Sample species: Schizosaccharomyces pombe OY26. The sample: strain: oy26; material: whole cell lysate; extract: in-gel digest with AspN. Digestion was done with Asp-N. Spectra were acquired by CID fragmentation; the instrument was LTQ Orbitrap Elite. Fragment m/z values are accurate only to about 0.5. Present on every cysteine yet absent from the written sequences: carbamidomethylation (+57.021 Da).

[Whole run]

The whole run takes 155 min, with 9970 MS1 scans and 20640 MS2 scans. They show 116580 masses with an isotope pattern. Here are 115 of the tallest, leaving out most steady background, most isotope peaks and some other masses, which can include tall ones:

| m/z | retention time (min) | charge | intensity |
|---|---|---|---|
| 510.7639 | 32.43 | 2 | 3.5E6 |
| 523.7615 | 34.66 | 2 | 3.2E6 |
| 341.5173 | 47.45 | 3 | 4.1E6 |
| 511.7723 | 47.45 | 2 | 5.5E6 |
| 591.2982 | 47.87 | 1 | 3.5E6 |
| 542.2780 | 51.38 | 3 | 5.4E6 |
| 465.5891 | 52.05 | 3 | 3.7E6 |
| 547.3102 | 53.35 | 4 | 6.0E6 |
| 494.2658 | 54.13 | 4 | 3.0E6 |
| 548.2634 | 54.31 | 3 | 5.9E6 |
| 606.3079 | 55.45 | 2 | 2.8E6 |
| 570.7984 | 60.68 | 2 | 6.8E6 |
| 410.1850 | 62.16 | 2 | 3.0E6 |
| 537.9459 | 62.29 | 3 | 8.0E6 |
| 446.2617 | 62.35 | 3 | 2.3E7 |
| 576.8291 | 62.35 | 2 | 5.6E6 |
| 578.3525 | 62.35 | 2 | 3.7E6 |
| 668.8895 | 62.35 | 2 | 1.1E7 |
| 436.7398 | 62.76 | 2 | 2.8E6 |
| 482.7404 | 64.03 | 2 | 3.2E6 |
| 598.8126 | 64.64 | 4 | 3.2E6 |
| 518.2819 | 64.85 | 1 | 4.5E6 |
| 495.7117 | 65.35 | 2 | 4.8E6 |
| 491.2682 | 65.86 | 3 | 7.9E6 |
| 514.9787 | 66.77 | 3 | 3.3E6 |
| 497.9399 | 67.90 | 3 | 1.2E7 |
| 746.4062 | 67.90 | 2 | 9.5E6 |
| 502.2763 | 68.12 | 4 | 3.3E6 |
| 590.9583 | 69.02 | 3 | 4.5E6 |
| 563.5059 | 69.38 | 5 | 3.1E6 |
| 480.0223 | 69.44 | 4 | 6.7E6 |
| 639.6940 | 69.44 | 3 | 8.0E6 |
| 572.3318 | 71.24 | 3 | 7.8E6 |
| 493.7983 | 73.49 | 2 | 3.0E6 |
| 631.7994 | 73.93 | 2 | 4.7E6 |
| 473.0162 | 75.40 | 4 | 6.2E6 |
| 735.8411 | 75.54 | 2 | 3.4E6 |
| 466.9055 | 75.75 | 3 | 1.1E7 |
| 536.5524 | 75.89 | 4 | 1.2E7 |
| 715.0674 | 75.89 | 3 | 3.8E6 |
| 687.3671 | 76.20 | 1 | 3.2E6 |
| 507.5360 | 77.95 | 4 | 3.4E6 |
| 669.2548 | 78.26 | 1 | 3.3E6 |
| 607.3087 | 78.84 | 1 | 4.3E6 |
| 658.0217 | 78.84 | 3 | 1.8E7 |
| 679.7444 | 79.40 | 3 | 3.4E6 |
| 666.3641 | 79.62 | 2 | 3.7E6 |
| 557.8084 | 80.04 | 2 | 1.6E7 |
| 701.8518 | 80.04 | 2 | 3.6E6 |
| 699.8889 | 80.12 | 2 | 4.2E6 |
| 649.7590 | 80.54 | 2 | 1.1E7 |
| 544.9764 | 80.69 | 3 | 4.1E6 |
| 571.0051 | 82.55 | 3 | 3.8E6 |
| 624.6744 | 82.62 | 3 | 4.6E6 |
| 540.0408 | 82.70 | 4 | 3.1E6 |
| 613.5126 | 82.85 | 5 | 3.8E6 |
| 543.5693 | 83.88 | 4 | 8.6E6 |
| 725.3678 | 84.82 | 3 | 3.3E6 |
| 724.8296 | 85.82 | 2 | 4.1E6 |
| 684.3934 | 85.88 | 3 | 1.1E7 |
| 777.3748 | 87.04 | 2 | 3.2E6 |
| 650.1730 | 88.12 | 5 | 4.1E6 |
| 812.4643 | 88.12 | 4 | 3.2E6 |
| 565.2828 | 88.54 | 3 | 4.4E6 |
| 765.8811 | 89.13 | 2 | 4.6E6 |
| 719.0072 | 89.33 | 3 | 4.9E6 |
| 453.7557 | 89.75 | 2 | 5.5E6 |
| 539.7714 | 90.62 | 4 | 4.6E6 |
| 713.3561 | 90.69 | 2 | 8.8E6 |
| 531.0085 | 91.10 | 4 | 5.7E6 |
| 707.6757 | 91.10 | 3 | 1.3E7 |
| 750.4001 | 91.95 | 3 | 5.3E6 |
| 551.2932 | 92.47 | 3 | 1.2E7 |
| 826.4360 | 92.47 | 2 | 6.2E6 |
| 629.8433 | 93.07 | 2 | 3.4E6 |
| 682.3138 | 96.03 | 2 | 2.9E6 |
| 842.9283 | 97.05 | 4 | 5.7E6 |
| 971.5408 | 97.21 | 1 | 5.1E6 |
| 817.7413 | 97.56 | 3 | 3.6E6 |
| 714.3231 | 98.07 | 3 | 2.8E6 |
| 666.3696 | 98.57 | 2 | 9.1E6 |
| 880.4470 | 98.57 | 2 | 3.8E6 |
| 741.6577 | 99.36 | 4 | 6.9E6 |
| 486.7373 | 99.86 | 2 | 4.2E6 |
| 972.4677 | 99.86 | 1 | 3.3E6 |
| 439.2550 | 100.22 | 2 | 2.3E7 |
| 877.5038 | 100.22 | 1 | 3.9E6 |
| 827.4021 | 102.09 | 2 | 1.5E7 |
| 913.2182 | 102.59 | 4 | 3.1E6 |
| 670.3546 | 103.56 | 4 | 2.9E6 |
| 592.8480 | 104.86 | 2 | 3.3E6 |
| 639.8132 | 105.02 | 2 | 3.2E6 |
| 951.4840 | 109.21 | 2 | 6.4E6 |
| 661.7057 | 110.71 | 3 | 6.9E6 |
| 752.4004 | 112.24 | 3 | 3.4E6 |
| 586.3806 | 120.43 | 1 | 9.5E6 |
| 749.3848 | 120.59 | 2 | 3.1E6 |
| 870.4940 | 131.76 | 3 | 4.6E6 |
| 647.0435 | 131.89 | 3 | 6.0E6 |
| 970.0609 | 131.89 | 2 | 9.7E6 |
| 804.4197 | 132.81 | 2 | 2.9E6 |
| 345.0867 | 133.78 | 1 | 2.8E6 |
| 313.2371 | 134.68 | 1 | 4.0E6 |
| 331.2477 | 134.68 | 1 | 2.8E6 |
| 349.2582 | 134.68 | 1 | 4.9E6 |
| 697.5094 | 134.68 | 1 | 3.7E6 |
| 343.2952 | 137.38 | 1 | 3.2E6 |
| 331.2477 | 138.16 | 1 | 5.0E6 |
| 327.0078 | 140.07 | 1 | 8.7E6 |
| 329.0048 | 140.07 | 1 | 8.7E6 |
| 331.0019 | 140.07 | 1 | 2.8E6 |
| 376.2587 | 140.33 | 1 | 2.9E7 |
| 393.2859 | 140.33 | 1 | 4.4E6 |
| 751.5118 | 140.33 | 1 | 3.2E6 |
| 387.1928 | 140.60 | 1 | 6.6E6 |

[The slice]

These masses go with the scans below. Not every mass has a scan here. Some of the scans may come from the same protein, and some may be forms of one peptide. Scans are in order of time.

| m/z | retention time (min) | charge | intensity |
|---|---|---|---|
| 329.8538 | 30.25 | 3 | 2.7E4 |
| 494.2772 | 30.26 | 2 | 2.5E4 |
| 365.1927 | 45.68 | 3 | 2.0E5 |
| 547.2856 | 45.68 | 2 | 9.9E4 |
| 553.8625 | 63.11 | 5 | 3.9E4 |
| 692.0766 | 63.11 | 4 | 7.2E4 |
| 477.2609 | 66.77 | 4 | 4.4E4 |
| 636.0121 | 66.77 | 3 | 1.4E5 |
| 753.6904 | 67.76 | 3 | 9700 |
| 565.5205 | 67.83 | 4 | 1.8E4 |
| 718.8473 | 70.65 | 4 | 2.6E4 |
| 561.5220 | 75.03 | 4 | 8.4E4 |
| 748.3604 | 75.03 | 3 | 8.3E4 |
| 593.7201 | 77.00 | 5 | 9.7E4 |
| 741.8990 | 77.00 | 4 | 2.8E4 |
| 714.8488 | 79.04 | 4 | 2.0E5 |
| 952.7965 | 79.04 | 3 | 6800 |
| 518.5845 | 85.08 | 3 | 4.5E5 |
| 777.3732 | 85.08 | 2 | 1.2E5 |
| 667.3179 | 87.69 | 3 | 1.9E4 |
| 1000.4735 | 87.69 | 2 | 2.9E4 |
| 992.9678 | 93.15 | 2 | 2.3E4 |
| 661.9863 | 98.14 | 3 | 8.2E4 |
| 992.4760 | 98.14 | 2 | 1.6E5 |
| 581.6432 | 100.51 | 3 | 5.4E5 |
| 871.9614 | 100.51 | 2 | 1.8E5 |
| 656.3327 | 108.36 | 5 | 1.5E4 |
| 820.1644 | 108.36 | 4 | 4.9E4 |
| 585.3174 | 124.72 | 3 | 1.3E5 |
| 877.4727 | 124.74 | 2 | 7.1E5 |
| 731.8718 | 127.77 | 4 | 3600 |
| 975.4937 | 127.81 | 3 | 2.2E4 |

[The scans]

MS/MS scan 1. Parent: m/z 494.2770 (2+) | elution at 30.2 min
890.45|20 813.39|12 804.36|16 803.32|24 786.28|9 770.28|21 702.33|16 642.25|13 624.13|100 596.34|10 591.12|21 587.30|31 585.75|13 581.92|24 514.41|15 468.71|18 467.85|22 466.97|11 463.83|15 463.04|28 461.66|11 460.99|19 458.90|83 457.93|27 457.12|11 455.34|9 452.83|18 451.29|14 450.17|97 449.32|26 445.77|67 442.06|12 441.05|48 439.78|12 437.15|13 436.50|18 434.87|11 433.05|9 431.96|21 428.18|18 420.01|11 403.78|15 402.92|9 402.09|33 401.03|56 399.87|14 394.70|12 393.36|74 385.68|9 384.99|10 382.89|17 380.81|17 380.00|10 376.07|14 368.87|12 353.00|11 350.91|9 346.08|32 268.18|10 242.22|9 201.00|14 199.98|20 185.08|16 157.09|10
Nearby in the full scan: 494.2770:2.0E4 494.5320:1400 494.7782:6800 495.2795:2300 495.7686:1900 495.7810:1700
Matched peaks:
  185.08 b2
  199.98 y2-18
  346.08 y3
  401.03 b4
  445.77 y8^2+
  450.17 b8^2+
  457.12 y4-17
  587.30 y5
  624.13 b6-18
  642.25 b6
  702.33 y6
  770.28 b7
  786.28 y7-17
  803.32 y7
  890.45 y8
Possible sequences:
1. PSTDLKKQA (near certain)
From: Polyadenylate-binding protein, cytoplasmic and nuclear (pab1, P31209)

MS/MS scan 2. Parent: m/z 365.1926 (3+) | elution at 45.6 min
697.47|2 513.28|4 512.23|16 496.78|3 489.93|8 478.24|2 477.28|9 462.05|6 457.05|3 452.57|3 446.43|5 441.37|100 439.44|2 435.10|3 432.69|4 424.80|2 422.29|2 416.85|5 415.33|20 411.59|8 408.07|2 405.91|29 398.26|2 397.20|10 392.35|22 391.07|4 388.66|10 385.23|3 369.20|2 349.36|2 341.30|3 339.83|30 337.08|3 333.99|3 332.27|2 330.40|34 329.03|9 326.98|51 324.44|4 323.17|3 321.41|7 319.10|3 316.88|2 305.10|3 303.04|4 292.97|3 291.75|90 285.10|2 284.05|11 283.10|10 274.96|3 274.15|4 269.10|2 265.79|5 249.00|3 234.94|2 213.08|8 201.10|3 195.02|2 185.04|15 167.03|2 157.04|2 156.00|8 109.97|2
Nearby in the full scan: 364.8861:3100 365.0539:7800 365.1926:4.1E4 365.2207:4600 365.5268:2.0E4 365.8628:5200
Matched peaks:
  156.00 y1
  185.04 a2
  213.08 b2
  269.10 y2
  283.10 y5-17^2+ or y5-18^2+
  284.05 b3
  291.75 y5^2+
  326.98 y9^3+
  397.20 b4
  398.26 b4 13C
  405.91 y7^2+
  441.37 y8^2+
  489.93 y9^2+
  512.23 b5
  513.28 b5 13C
  697.47 y6
Possible sequences:
1. DPAIDNKALH (near certain)
From: Polyadenylate-binding protein, cytoplasmic and nuclear (pab1, P31209)

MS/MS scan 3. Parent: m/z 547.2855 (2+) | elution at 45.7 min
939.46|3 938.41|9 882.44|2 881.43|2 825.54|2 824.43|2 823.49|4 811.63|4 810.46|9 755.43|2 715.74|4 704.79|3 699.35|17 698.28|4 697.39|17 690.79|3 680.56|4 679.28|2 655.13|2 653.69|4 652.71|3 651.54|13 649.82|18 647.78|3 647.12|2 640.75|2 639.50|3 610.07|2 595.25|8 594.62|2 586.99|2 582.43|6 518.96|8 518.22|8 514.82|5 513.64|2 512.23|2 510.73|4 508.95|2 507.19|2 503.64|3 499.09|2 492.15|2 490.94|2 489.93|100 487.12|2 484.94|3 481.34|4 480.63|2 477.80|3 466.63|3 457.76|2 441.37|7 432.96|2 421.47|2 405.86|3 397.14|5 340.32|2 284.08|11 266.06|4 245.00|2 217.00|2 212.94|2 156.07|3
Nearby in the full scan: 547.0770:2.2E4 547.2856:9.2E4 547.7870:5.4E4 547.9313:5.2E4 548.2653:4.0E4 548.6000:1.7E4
The same neutral mass as scan 2, at another charge and at about the same time. Recurring here: scan 2's b3, b4, b5, y1, y6, y7^2+, y8^2+ and y9^2+.
Matched peaks:
  156.07 y1
  266.06 b3-18
  284.08 b3
  397.14 b4
  405.86 y7^2+
  441.37 y8^2+
  489.93 y9^2+
  512.23 b5
  582.43 y5
  679.28 y6-18
  697.39 y6
  698.28 y6 13C
  810.46 y7
  811.63 y7 13C
  881.43 y8
  938.41 b9
  939.46 b9 13C
Possible sequences:
1. DPAIDNKALH (near certain)
From: Polyadenylate-binding protein, cytoplasmic and nuclear (pab1, P31209)

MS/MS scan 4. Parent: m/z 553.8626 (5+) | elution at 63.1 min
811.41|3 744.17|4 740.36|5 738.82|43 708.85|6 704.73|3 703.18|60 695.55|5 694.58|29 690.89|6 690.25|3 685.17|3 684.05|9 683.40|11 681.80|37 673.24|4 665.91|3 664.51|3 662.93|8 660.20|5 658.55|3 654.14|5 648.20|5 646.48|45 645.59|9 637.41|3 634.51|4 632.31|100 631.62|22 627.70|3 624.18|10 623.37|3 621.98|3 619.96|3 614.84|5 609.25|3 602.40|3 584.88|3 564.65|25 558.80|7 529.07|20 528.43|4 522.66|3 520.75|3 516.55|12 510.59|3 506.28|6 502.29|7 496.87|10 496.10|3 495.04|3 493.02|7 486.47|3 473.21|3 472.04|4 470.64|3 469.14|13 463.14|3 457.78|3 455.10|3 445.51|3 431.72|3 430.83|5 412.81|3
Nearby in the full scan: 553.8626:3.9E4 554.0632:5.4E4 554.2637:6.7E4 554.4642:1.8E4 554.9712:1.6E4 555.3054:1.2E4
Matched peaks:
  469.14 y12^3+
  516.55 y5
  681.80 b12^2+
  703.18 y12^2+
  738.82 b13^2+
Possible sequences:
1. DQNDKPRGFGFVNYANHECAQKAV (very likely)
From: Polyadenylate-binding protein, cytoplasmic and nuclear (pab1, P31209)

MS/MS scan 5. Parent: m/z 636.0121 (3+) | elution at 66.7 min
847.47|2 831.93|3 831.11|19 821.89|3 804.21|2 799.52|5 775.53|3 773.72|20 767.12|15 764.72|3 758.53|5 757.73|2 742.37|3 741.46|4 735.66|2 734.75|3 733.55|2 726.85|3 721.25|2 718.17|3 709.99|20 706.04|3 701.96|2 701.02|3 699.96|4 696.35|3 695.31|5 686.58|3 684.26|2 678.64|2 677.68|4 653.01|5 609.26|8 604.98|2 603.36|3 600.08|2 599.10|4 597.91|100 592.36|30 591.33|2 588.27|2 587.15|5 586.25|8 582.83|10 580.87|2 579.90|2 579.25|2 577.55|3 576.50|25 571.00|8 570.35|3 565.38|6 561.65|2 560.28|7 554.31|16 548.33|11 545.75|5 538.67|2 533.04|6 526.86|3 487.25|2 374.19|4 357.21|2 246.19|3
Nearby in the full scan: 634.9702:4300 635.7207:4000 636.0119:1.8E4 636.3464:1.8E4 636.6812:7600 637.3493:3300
Matched peaks:
  246.19 y2
  374.19 y3
  487.25 y4
  554.31 b15^3+
  592.36 b16^3+
  597.91 y16^3+
  733.55 y6
  767.12 b14^2+
  831.11 b15^2+
Possible sequences:
1. DPSLRKM[Oxidation]GTGNVFIKNL (very likely)
From: Polyadenylate-binding protein, cytoplasmic and nuclear (pab1, P31209)

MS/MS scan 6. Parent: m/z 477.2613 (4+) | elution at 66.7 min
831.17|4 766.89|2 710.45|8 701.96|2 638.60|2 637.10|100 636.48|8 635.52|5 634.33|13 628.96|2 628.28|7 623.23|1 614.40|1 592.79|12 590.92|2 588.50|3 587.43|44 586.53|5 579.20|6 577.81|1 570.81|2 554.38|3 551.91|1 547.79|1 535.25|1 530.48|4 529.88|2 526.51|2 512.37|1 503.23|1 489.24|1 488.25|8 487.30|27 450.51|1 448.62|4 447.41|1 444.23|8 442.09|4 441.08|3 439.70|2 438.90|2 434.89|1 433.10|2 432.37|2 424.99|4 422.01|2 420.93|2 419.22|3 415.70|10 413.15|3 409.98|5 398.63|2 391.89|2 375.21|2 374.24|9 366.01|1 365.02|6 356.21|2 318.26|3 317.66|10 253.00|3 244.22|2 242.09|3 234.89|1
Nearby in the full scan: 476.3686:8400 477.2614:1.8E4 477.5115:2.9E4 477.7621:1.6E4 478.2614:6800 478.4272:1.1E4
Same neutral mass as scan 5, in a different charge state and at about the same time. Shared peaks include that scan's b15^2+, b16^3+, y3 and y4.
Matched peaks:
  244.22 y4^2+
  317.66 y5^2+
  374.24 y3
  375.21 y3 13C
  413.15 b4
  444.23 y8-17^2+ or y8-18^2+
  487.30 y4
  488.25 y4 13C
  587.43 b11^2+
  592.79 b16^3+
  634.33 y5
  635.52 y5 13C
  637.10 b12^2+
  710.45 b13^2+
  831.17 b15^2+
Possible sequences:
1. DPSLRKM[Oxidation]GTGNVFIKNL (near certain)
From: Polyadenylate-binding protein, cytoplasmic and nuclear (pab1, P31209)

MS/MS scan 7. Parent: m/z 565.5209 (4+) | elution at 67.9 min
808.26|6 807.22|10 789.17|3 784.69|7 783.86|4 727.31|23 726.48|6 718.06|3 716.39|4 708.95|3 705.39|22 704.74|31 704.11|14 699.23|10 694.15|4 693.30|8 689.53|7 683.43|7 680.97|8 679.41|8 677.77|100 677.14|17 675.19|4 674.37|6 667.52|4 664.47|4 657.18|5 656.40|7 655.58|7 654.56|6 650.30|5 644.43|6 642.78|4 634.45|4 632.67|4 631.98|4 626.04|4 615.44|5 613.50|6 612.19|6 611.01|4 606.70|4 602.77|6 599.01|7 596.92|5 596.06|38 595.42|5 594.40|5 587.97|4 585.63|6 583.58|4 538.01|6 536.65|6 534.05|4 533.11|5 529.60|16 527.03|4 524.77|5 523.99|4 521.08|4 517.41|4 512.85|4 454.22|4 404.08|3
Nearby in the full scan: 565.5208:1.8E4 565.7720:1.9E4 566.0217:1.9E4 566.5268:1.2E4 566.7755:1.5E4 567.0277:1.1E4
Matched peaks:
  596.06 b11^2+
  677.77 b12^2+
  680.97 y11^2+
  693.30 y5
  694.15 y5 13C
  699.23 b6
  704.74 b18^3+
  727.31 b13^2+
  807.22 y6
  808.26 y6 13C
Possible sequences:
1. DAVTRRSLGYAYVNFHNM[Oxidation]E (very likely)
From: Polyadenylate-binding protein, cytoplasmic and nuclear (pab1, P31209)

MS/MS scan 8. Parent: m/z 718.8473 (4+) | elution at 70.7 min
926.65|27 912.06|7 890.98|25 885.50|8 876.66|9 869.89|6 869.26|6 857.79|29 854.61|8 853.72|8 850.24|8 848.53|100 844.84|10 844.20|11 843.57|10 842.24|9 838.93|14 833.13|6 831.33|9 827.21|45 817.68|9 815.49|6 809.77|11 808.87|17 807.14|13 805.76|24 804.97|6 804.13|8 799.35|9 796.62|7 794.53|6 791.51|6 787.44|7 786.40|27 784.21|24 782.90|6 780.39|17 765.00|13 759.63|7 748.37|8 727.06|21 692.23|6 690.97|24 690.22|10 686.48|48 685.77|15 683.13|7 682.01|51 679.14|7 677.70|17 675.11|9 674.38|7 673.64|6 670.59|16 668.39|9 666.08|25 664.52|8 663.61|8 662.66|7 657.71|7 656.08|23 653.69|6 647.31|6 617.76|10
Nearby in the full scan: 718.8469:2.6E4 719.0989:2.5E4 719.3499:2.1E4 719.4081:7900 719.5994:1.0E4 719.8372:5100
Matched peaks:
  727.06 b13^2+
  786.40 b7
  787.44 b7 13C
  848.53 b15-18^2+ or b22^3+
Possible sequences:
1. DAVTRRSLGYAYVNFHNM[Oxidation]EDGEKAL (very likely)
From: Polyadenylate-binding protein, cytoplasmic and nuclear (pab1, P31209)

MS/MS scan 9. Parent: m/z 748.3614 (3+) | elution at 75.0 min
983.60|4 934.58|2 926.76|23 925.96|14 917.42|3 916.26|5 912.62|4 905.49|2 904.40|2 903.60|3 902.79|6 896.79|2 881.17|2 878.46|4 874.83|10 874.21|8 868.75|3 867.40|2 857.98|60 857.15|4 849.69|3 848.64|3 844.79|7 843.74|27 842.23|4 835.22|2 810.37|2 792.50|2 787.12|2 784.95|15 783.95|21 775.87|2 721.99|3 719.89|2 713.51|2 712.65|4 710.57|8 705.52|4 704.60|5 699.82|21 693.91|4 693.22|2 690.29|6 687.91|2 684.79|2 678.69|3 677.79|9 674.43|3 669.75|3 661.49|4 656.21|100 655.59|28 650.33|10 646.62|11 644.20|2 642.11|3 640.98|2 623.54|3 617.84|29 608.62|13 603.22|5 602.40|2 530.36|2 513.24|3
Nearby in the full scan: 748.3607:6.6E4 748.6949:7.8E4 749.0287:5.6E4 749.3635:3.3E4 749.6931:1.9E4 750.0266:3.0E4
Matched peaks:
  617.84 b16^3+
  677.79 b12^2+
  783.95 b14^2+
  925.96 b16^2+
Possible sequences:
1. DAVTRRSLGYAYVNFHNME (very likely)
From: Polyadenylate-binding protein, cytoplasmic and nuclear (pab1, P31209)

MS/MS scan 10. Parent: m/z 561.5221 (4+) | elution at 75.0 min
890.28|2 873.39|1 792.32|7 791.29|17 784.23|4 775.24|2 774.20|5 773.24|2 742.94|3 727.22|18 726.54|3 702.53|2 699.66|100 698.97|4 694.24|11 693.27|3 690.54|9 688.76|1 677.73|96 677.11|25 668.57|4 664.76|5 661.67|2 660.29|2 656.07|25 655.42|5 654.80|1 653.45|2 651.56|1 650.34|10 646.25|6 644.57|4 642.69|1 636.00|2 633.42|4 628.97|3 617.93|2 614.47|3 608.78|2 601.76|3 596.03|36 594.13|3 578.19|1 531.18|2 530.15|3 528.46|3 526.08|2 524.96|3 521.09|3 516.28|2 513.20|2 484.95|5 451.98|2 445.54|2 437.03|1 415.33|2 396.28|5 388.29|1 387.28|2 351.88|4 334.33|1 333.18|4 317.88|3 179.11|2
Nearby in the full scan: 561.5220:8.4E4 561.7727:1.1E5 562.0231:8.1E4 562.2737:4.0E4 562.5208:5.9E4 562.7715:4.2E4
Against scan 7, this peptide measures about 16.00 Da lighter. Shared peaks include that scan's b11^2+, b12^2+ and b13^2+. Shifted by that mass, divided by the ion's charge: scan 7's b18^3+ to 699.66, y5 to 677.11, y6 to 791.29.
Matched peaks:
  530.15 y4
  531.18 y4 13C
  596.03 b11^2+
  656.07 b17^3+
  677.11 y5
  677.73 b12^2+
  699.66 b18^3+
  727.22 b13^2+
  791.29 y6
  792.32 y6 13C
  890.28 y7
Possible sequences:
1. DAVTRRSLGYAYVNFHNME (near certain)
From: Polyadenylate-binding protein, cytoplasmic and nuclear (pab1, P31209)

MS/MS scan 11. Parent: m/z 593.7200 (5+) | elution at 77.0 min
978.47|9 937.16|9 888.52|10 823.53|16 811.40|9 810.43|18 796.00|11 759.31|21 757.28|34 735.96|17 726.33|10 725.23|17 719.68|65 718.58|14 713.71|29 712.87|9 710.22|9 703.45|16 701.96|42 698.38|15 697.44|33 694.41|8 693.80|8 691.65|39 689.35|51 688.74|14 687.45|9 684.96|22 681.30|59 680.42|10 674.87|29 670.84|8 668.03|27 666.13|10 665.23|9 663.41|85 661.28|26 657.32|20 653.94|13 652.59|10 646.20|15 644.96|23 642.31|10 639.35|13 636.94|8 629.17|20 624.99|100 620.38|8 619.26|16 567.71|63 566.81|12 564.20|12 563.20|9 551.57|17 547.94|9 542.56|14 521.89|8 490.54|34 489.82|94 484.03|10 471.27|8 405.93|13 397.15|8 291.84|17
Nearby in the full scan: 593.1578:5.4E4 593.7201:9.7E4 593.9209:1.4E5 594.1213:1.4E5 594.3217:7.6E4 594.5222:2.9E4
Matched peaks:
  489.82 y9^2+
  624.99 b17^3+
  663.41 b18^3+
  680.42 b6-17 or y6-17
  694.41 y19^3+
  697.44 y6 or b6
  725.23 y13^2+
  810.43 y7
  811.40 y7 13C
  978.47 y9
Possible sequences:
1. DPSLRKMGTGNVFIKNLDPAIDNKALH (near certain)
From: Polyadenylate-binding protein, cytoplasmic and nuclear (pab1, P31209)

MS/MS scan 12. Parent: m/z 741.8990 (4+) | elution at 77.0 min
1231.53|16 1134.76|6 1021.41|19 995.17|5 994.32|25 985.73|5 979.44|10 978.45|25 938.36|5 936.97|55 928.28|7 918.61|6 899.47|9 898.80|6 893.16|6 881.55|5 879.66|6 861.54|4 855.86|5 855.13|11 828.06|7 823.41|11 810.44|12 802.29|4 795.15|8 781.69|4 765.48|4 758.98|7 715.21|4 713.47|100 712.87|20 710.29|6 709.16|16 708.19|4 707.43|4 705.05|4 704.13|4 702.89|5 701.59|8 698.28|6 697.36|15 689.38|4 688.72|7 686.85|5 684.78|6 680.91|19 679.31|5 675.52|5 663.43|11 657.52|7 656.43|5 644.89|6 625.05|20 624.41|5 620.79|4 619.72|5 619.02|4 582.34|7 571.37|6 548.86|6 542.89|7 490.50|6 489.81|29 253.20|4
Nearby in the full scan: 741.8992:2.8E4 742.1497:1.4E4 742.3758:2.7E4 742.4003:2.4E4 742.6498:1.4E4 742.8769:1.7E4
Same neutral mass as scan 11, at another charge and at about the same time. Recurring here: that scan's y7, y9 and y9^2+.
Matched peaks:
  489.81 y9^2+
  582.34 y5
  697.36 y6 or b6
  758.98 b14^2+
  810.44 y7
  823.41 b15^2+
  855.13 y15^2+
  881.55 y8
  899.47 b25^3+
  936.97 b17^2+
  978.45 y9
  979.44 y9 13C
  994.32 b18^2+
Possible sequences:
1. DPSLRKMGTGNVFIKNLDPAIDNKALH (near certain)
From: Polyadenylate-binding protein, cytoplasmic and nuclear (pab1, P31209)

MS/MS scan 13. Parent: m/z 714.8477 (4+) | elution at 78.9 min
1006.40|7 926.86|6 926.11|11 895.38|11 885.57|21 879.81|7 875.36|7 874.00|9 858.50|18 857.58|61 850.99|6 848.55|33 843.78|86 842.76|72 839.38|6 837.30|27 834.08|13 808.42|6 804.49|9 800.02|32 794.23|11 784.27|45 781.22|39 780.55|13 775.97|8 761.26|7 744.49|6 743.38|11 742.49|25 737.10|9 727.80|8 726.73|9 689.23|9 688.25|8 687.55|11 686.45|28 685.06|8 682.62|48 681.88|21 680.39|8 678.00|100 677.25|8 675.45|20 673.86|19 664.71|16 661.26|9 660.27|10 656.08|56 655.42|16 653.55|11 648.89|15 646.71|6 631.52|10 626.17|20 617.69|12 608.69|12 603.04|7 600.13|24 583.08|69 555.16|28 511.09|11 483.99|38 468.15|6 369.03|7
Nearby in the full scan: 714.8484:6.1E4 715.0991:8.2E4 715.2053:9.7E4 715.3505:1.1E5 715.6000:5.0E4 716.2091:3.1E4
Matched peaks:
  369.03 b4-18
  653.55 y17^3+
  656.08 b17^3+
  677.25 b12^2+
  761.26 y7
  784.27 b14^2+
  800.02 b21^3+
  834.08 y14^2+
  842.76 b22^3+
  848.55 b15-18^2+
  857.58 b15^2+
  875.36 y8-17
  926.11 b16^2+
  1006.40 y9
Possible sequences:
1. DAVTRRSLGYAYVNFHNMEDGEKAL (near certain)
From: Polyadenylate-binding protein, cytoplasmic and nuclear (pab1, P31209)

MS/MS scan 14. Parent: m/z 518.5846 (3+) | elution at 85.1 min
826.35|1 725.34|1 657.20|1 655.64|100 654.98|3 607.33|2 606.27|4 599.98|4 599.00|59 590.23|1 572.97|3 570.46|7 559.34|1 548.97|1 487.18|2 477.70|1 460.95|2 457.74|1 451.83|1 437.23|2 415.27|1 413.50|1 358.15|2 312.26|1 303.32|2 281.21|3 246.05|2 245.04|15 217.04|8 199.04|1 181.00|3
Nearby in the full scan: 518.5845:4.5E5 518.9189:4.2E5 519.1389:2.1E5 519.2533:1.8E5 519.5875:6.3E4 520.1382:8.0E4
Matched peaks:
  217.04 a2
  245.04 b2
  358.15 b3
  570.46 y10^2+
  599.00 y11^2+
  606.27 y5
  607.33 y5 13C
  655.64 y12^2+
Possible sequences:
1. DELGNAKGYGFVHF (near certain)
From: Polyadenylate-binding protein, cytoplasmic and nuclear (pab1, P31209)

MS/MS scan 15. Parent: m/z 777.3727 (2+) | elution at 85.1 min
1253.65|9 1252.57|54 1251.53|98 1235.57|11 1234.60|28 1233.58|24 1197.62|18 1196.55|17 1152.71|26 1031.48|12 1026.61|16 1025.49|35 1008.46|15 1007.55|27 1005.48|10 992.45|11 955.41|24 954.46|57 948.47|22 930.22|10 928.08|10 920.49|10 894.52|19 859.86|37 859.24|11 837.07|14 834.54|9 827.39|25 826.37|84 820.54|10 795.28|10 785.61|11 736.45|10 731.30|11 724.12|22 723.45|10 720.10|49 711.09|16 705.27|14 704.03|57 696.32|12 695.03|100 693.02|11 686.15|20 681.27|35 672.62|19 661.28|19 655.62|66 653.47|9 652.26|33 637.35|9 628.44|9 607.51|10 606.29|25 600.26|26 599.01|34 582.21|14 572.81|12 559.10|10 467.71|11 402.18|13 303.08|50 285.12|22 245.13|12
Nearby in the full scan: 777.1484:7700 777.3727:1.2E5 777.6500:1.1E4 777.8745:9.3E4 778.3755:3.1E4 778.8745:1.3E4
Same neutral mass as scan 14, at another charge and at about the same time. Recurring here: scan 14's b2, y5, y11^2+ and y12^2+.
Matched peaks:
  245.13 b2
  285.12 y2-18
  303.08 y2
  402.18 y3
  582.21 b6-18
  599.01 y11^2+
  600.26 b6
  606.29 y5
  655.62 y12^2+
  695.03 b13^2+
  720.10 y13^2+
  826.37 y7
  827.39 y7 13C
  948.47 b9
  954.46 y8
  955.41 y8 13C
  1005.48 b10
  1025.49 y9
  1026.61 y9 13C
  1196.55 y11
  1233.58 b12-18
  1234.60 b12-17
  1235.57 b12-17 13C
  1251.53 b12
  1252.57 b12 13C
Possible sequences:
1. DELGNAKGYGFVHF (near certain)
From: Polyadenylate-binding protein, cytoplasmic and nuclear (pab1, P31209)

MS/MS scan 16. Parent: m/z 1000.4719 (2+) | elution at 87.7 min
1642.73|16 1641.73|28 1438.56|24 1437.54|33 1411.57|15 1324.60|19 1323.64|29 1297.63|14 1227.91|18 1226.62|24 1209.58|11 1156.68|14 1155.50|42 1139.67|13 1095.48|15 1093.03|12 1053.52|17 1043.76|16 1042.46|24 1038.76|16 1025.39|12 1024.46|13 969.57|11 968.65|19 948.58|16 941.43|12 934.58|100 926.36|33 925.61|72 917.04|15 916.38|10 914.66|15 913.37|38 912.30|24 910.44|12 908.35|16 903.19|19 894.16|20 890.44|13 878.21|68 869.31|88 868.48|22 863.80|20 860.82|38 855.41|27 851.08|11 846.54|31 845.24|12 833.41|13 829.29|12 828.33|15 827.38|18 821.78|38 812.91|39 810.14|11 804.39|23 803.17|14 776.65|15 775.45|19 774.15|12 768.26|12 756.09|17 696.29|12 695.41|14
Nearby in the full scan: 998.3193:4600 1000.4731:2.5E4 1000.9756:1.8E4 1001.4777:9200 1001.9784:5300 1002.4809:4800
Matched peaks:
  774.15 b8
  821.78 b16^2+
  827.38 b9-18
  845.24 b9
  913.37 y8
  934.58 b18^2+
  941.43 b10-17
  1024.46 y9-18
  1042.46 y9
  1155.50 y10
  1156.68 y10 13C
  1209.58 y11-17
  1226.62 y11
  1297.63 y12
  1323.64 b13
  1324.60 b13 13C
  1411.57 y13
  1437.54 b14
  1438.56 b14 13C
  1641.73 b16
  1642.73 b16 13C
Possible sequences:
1. DSVESANAAIEHVNGM[Oxidation]LLN (near certain)
From: Polyadenylate-binding protein, cytoplasmic and nuclear (pab1, P31209)

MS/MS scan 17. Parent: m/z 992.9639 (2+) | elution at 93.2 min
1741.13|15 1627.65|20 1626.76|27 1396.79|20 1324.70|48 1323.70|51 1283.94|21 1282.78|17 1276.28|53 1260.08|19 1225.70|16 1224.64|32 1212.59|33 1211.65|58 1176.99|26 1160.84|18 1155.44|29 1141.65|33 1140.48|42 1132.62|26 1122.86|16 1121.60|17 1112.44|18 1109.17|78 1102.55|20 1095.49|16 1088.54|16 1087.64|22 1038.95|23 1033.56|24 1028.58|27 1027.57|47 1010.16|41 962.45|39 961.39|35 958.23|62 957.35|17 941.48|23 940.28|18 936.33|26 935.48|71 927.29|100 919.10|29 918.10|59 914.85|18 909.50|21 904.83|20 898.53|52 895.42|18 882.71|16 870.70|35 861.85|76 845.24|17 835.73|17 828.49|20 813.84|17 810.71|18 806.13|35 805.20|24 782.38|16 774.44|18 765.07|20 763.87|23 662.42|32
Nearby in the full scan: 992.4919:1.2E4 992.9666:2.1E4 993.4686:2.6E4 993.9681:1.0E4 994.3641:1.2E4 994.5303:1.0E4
Against scan 16, this peptide measures about 15.02 Da lighter. Shared peaks include that scan's b8 and b13. Shifted by that mass: that scan's b16 to 1626.76, y8 to 898.53, y9 to 1027.57, y10 to 1140.48, y11 to 1211.65.
Matched peaks:
  662.42 y6
  774.44 b8
  828.49 b9-17
  870.70 b17^2+
  898.53 y8
  935.48 y18^2+
  941.48 b10-17
  1027.57 y9
  1028.58 y9 13C
  1087.64 b11
  1088.54 b11 13C
  1140.48 y10
  1141.65 y10 13C
  1211.65 y11
  1212.59 y11 13C
  1224.64 b12
  1225.70 b12 13C
  1282.78 y12
  1323.70 b13
  1324.70 b13 13C
  1396.79 y13
  1626.76 b16
  1627.65 b16 13C
Possible sequences:
1. DSVESANAAIEHVN[Deamidated]GMLLN (very likely)
From: Polyadenylate-binding protein, cytoplasmic and nuclear (pab1, P31209)

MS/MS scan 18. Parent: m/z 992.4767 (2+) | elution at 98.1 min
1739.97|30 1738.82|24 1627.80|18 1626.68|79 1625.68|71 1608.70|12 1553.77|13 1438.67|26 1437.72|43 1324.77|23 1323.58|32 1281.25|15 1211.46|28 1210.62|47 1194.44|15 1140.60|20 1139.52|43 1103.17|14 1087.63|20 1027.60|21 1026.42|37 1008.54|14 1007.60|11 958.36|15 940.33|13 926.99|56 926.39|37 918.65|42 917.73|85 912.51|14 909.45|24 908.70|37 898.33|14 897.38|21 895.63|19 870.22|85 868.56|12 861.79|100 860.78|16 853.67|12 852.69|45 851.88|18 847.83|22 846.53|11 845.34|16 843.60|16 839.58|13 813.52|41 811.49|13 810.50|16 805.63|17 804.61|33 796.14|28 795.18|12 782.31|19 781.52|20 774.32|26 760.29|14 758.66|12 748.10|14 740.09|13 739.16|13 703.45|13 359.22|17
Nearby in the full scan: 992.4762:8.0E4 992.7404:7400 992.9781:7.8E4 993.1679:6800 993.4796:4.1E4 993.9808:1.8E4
Compared with scan 16, this peptide measures about 15.99 Da lighter. The peaks in common include scan 16's b8, b9, b13 and b14. Shifted by that mass, divided by the ion's charge: that scan's b16 to 1625.68, b16^2+ to 813.52, b18^2+ to 926.39, y8 to 897.38, y9 to 1026.42.
Matched peaks:
  359.22 y3
  760.29 y7
  774.32 b8
  813.52 b16^2+
  845.34 b9
  897.38 y8
  898.33 y8 13C
  926.39 b18^2+
  940.33 b10-18
  958.36 b10
  1008.54 y9-18
  1026.42 y9
  1027.60 y9 13C
  1139.52 y10
  1140.60 y10 13C
  1210.62 y11
  1211.46 y11 13C
  1323.58 b13
  1324.77 b13 13C
  1437.72 b14
  1438.67 b14 13C
  1553.77 y15
  1608.70 b16-17
  1625.68 b16
  1626.68 b16 13C
  1738.82 b17
  1739.97 b17 13C
Possible sequences:
1. DSVESANAAIEHVNGMLLN (near certain)
From: Polyadenylate-binding protein, cytoplasmic and nuclear (pab1, P31209)

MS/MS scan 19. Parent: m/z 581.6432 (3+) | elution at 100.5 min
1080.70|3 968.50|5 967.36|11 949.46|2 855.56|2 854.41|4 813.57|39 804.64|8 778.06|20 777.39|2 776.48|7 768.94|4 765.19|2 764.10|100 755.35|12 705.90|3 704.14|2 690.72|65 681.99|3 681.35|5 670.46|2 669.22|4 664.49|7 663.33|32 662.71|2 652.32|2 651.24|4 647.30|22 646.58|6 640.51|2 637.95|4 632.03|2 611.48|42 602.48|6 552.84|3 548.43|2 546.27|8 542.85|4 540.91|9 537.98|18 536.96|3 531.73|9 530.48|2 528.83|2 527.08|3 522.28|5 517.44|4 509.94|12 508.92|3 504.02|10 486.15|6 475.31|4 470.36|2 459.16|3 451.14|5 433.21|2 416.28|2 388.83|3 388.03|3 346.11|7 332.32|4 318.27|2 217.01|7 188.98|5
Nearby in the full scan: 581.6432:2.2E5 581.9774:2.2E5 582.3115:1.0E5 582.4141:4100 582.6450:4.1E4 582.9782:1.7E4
Matched peaks:
  217.01 b2
  346.11 b3-18
  416.28 y4
  433.21 b4-18
  451.14 b4
  522.28 b5
  531.73 b10-18^2+
  537.98 y10^2+
  540.91 b10^2+
  611.48 y11^2+
  647.30 y12^2+
  651.24 b6-18
  652.32 b6-18 13C
  663.33 y6
  669.22 b6
  690.72 y13^2+
  755.35 y14-17^2+ or y14-18^2+
  764.10 y14^2+
  776.48 y7
  777.39 y7 13C
  778.06 b14^2+
  804.64 b15-18^2+
  813.57 b15^2+
  854.41 b8
  855.56 b8 13C
  949.46 b9-18
  967.36 b9
  968.50 b9 13C
  1080.70 b10
Possible sequences:
1. DTFSAFGKILSCKVAV (near certain)
From: Polyadenylate-binding protein, cytoplasmic and nuclear (pab1, P31209)

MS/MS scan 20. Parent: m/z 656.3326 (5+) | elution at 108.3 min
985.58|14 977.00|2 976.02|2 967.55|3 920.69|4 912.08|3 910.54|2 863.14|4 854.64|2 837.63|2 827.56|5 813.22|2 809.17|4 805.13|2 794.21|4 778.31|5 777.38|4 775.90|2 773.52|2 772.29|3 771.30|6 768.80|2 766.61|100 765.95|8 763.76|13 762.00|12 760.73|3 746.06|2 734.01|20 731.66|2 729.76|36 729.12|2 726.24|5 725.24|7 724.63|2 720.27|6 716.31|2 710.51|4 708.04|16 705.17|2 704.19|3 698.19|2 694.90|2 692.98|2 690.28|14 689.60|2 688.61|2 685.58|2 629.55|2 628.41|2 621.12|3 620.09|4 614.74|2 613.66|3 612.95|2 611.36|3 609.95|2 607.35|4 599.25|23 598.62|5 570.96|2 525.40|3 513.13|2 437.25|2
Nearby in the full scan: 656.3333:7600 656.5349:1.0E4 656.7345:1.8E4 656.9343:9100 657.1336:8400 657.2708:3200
Matched peaks:
  599.25 y11^2+
  967.55 b9
Possible sequences:
1. DTFSAFGKILSCKVAVDELGNAKGYGFVHF (very likely)
From: Polyadenylate-binding protein, cytoplasmic and nuclear (pab1, P31209)

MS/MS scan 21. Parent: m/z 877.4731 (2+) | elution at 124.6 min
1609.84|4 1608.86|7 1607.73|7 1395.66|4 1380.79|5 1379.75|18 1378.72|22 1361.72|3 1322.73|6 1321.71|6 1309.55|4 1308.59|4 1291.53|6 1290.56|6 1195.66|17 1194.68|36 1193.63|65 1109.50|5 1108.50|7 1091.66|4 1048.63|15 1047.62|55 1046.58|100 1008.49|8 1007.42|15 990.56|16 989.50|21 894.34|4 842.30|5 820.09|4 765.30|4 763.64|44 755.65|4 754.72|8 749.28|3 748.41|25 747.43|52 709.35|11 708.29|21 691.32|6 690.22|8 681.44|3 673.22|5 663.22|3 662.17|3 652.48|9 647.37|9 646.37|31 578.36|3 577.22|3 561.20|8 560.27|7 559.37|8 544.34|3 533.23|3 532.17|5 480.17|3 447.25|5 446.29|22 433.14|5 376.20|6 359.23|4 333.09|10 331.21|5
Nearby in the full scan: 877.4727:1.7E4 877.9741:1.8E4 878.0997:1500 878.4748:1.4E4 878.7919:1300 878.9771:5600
Matched peaks:
  359.23 y3
  376.20 b3
  433.14 b4
  446.29 y4
  447.25 y4 13C
  544.34 b5-17
  559.37 y5
  561.20 b5
  646.37 y6
  647.37 y6 13C
  652.48 y12-18^2+
  690.22 b6-18
  708.29 b6
  709.35 b6 13C
  747.43 y7
  748.41 y7 13C
  763.64 y14^2+
  765.30 b7
  820.09 y15^2+
  894.34 b8
  989.50 y9
  990.56 y9 13C
  1007.42 b9
  1008.49 b9 13C
  1046.58 y10
  1047.62 y10 13C
  1108.50 b10
  1109.50 b10 13C
  1193.63 y11
  1194.68 y11 13C
  1290.56 b12-18
  1308.59 b12
  1309.55 b12 13C
  1321.71 y12
  1322.73 y12 13C
  1361.72 y13-17
  1378.72 y13
  1379.75 y13 13C
  1395.66 b13
  1607.73 b15
  1608.86 b15 13C
Possible sequences:
1. DLFGQFGEITSLSLVK (near certain)
From: Polyadenylate-binding protein, cytoplasmic and nuclear (pab1, P31209)

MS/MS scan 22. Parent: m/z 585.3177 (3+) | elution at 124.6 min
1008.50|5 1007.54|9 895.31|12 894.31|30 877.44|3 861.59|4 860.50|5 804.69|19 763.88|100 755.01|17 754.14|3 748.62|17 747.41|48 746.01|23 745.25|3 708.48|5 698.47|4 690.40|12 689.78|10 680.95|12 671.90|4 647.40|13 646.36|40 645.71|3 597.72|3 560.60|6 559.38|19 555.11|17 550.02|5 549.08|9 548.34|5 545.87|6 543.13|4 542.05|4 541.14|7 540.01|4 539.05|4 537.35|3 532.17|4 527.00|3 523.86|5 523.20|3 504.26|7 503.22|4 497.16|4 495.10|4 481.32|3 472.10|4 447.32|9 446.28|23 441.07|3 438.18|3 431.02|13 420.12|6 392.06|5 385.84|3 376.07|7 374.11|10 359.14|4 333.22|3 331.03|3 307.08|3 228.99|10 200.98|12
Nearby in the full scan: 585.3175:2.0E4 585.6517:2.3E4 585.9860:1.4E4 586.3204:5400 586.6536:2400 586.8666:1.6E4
Same neutral mass as scan 21, in a different charge state and at about the same time. Recurring here: scan 21's b3, b8, b9, y4, y5, y6, y7 and y14^2+.
Matched peaks:
  200.98 a2
  228.99 b2
  374.11 y7^2+ or b7-18^2+
  376.07 b3
  431.02 y8^2+
  446.28 y4
  447.32 y4 13C
  504.26 b9^2+
  523.86 y10^2+
  555.11 b10^2+
  559.38 y5
  646.36 y6
  647.40 y6 13C
  680.95 y13-18^2+
  689.78 y13^2+ or b13-18^2+
  698.47 b13^2+
  746.01 b14-18^2+
  747.41 y7
  755.01 b14^2+
  763.88 y14^2+
  804.69 b15^2+
  860.50 y8
  894.31 b8
  895.31 b8 13C
  1007.54 b9
  1008.50 b9 13C
Possible sequences:
1. DLFGQFGEITSLSLVK (near certain)
From: Polyadenylate-binding protein, cytoplasmic and nuclear (pab1, P31209)

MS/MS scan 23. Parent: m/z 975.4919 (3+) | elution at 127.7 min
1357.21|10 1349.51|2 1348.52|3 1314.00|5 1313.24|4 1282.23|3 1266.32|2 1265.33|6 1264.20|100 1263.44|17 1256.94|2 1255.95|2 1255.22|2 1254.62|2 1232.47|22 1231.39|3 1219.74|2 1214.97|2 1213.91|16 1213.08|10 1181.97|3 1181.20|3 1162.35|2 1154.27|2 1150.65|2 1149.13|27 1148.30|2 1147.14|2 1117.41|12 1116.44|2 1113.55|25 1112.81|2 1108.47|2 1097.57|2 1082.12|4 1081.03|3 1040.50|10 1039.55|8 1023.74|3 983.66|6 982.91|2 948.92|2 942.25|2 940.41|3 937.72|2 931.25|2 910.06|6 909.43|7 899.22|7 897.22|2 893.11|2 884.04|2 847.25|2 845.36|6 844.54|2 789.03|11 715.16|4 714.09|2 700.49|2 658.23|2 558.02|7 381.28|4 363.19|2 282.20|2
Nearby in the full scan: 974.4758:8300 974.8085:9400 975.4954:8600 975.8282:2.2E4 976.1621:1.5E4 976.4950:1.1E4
Matched peaks:
  381.28 b4-18
  700.49 b7
  715.16 y13^2+
  909.43 y16^2+
  1023.74 b19-18^2+
  1039.55 y18^2+ or y9-18
  1040.50 y9-17
  1113.55 y19^2+
  1213.08 y21^2+
  1263.44 y22^2+
  1313.24 y23^2+
Possible sequences:
1. DPSVTEAM[Oxidation]LFELFNSIGPVASIRVCR (near certain)
From: Polyadenylate-binding protein, cytoplasmic and nuclear (pab1, P31209)

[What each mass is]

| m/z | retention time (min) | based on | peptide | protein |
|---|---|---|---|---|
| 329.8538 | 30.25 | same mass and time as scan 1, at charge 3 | PSTDLKKQA | pab1 |
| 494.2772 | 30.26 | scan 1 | PSTDLKKQA | pab1 |
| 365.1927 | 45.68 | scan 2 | DPAIDNKALH | pab1 |
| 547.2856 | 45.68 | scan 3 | DPAIDNKALH | pab1 |
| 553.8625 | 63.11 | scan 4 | DQNDKPRGFGFVNYANHECAQKAV | pab1 |
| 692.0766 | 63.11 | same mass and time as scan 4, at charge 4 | DQNDKPRGFGFVNYANHECAQKAV | pab1 |
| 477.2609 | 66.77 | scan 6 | DPSLRKM[Oxidation]GTGNVFIKNL | pab1 |
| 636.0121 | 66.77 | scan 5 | DPSLRKM[Oxidation]GTGNVFIKNL | pab1 |
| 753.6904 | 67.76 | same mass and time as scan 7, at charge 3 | DAVTRRSLGYAYVNFHNM[Oxidation]E | pab1 |
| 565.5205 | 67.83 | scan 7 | DAVTRRSLGYAYVNFHNM[Oxidation]E | pab1 |
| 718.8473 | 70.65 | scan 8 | DAVTRRSLGYAYVNFHNM[Oxidation]EDGEKAL | pab1 |
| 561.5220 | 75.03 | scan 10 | DAVTRRSLGYAYVNFHNME | pab1 |
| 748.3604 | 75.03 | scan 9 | DAVTRRSLGYAYVNFHNME | pab1 |
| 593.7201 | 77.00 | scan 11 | DPSLRKMGTGNVFIKNLDPAIDNKALH | pab1 |
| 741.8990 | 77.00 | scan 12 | DPSLRKMGTGNVFIKNLDPAIDNKALH | pab1 |
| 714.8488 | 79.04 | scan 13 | DAVTRRSLGYAYVNFHNMEDGEKAL | pab1 |
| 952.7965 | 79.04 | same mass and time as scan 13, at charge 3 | DAVTRRSLGYAYVNFHNMEDGEKAL | pab1 |
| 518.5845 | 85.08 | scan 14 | DELGNAKGYGFVHF | pab1 |
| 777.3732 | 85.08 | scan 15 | DELGNAKGYGFVHF | pab1 |
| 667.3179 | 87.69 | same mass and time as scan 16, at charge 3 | DSVESANAAIEHVNGM[Oxidation]LLN | pab1 |
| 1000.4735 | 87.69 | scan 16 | DSVESANAAIEHVNGM[Oxidation]LLN | pab1 |
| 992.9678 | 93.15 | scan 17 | DSVESANAAIEHVN[Deamidated]GMLLN | pab1 |
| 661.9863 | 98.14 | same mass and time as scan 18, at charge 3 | DSVESANAAIEHVNGMLLN | pab1 |
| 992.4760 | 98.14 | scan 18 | DSVESANAAIEHVNGMLLN | pab1 |
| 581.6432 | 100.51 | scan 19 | DTFSAFGKILSCKVAV | pab1 |
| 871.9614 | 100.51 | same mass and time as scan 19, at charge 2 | DTFSAFGKILSCKVAV | pab1 |
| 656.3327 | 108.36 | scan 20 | DTFSAFGKILSCKVAVDELGNAKGYGFVHF | pab1 |
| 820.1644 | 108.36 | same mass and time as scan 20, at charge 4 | DTFSAFGKILSCKVAVDELGNAKGYGFVHF | pab1 |
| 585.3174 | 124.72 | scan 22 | DLFGQFGEITSLSLVK | pab1 |
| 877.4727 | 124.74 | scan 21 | DLFGQFGEITSLSLVK | pab1 |
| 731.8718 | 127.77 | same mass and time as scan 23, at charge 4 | DPSVTEAM[Oxidation]LFELFNSIGPVASIRVCR | pab1 |
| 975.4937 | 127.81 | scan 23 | DPSVTEAM[Oxidation]LFELFNSIGPVASIRVCR | pab1 |

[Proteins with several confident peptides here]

- Scans 1, 2, 3, 4, 5, 6, 7, 8, 9, 10, 11, 12, 13, 14, 15, 16, 17, 18, 19, 20, 21, 22 and 23: 13 peptides of Polyadenylate-binding protein, cytoplasmic and nuclear (pab1, P31209). These scans cover residues 2-10, 88-138, 159-234 and 279-318 of its 653 residues.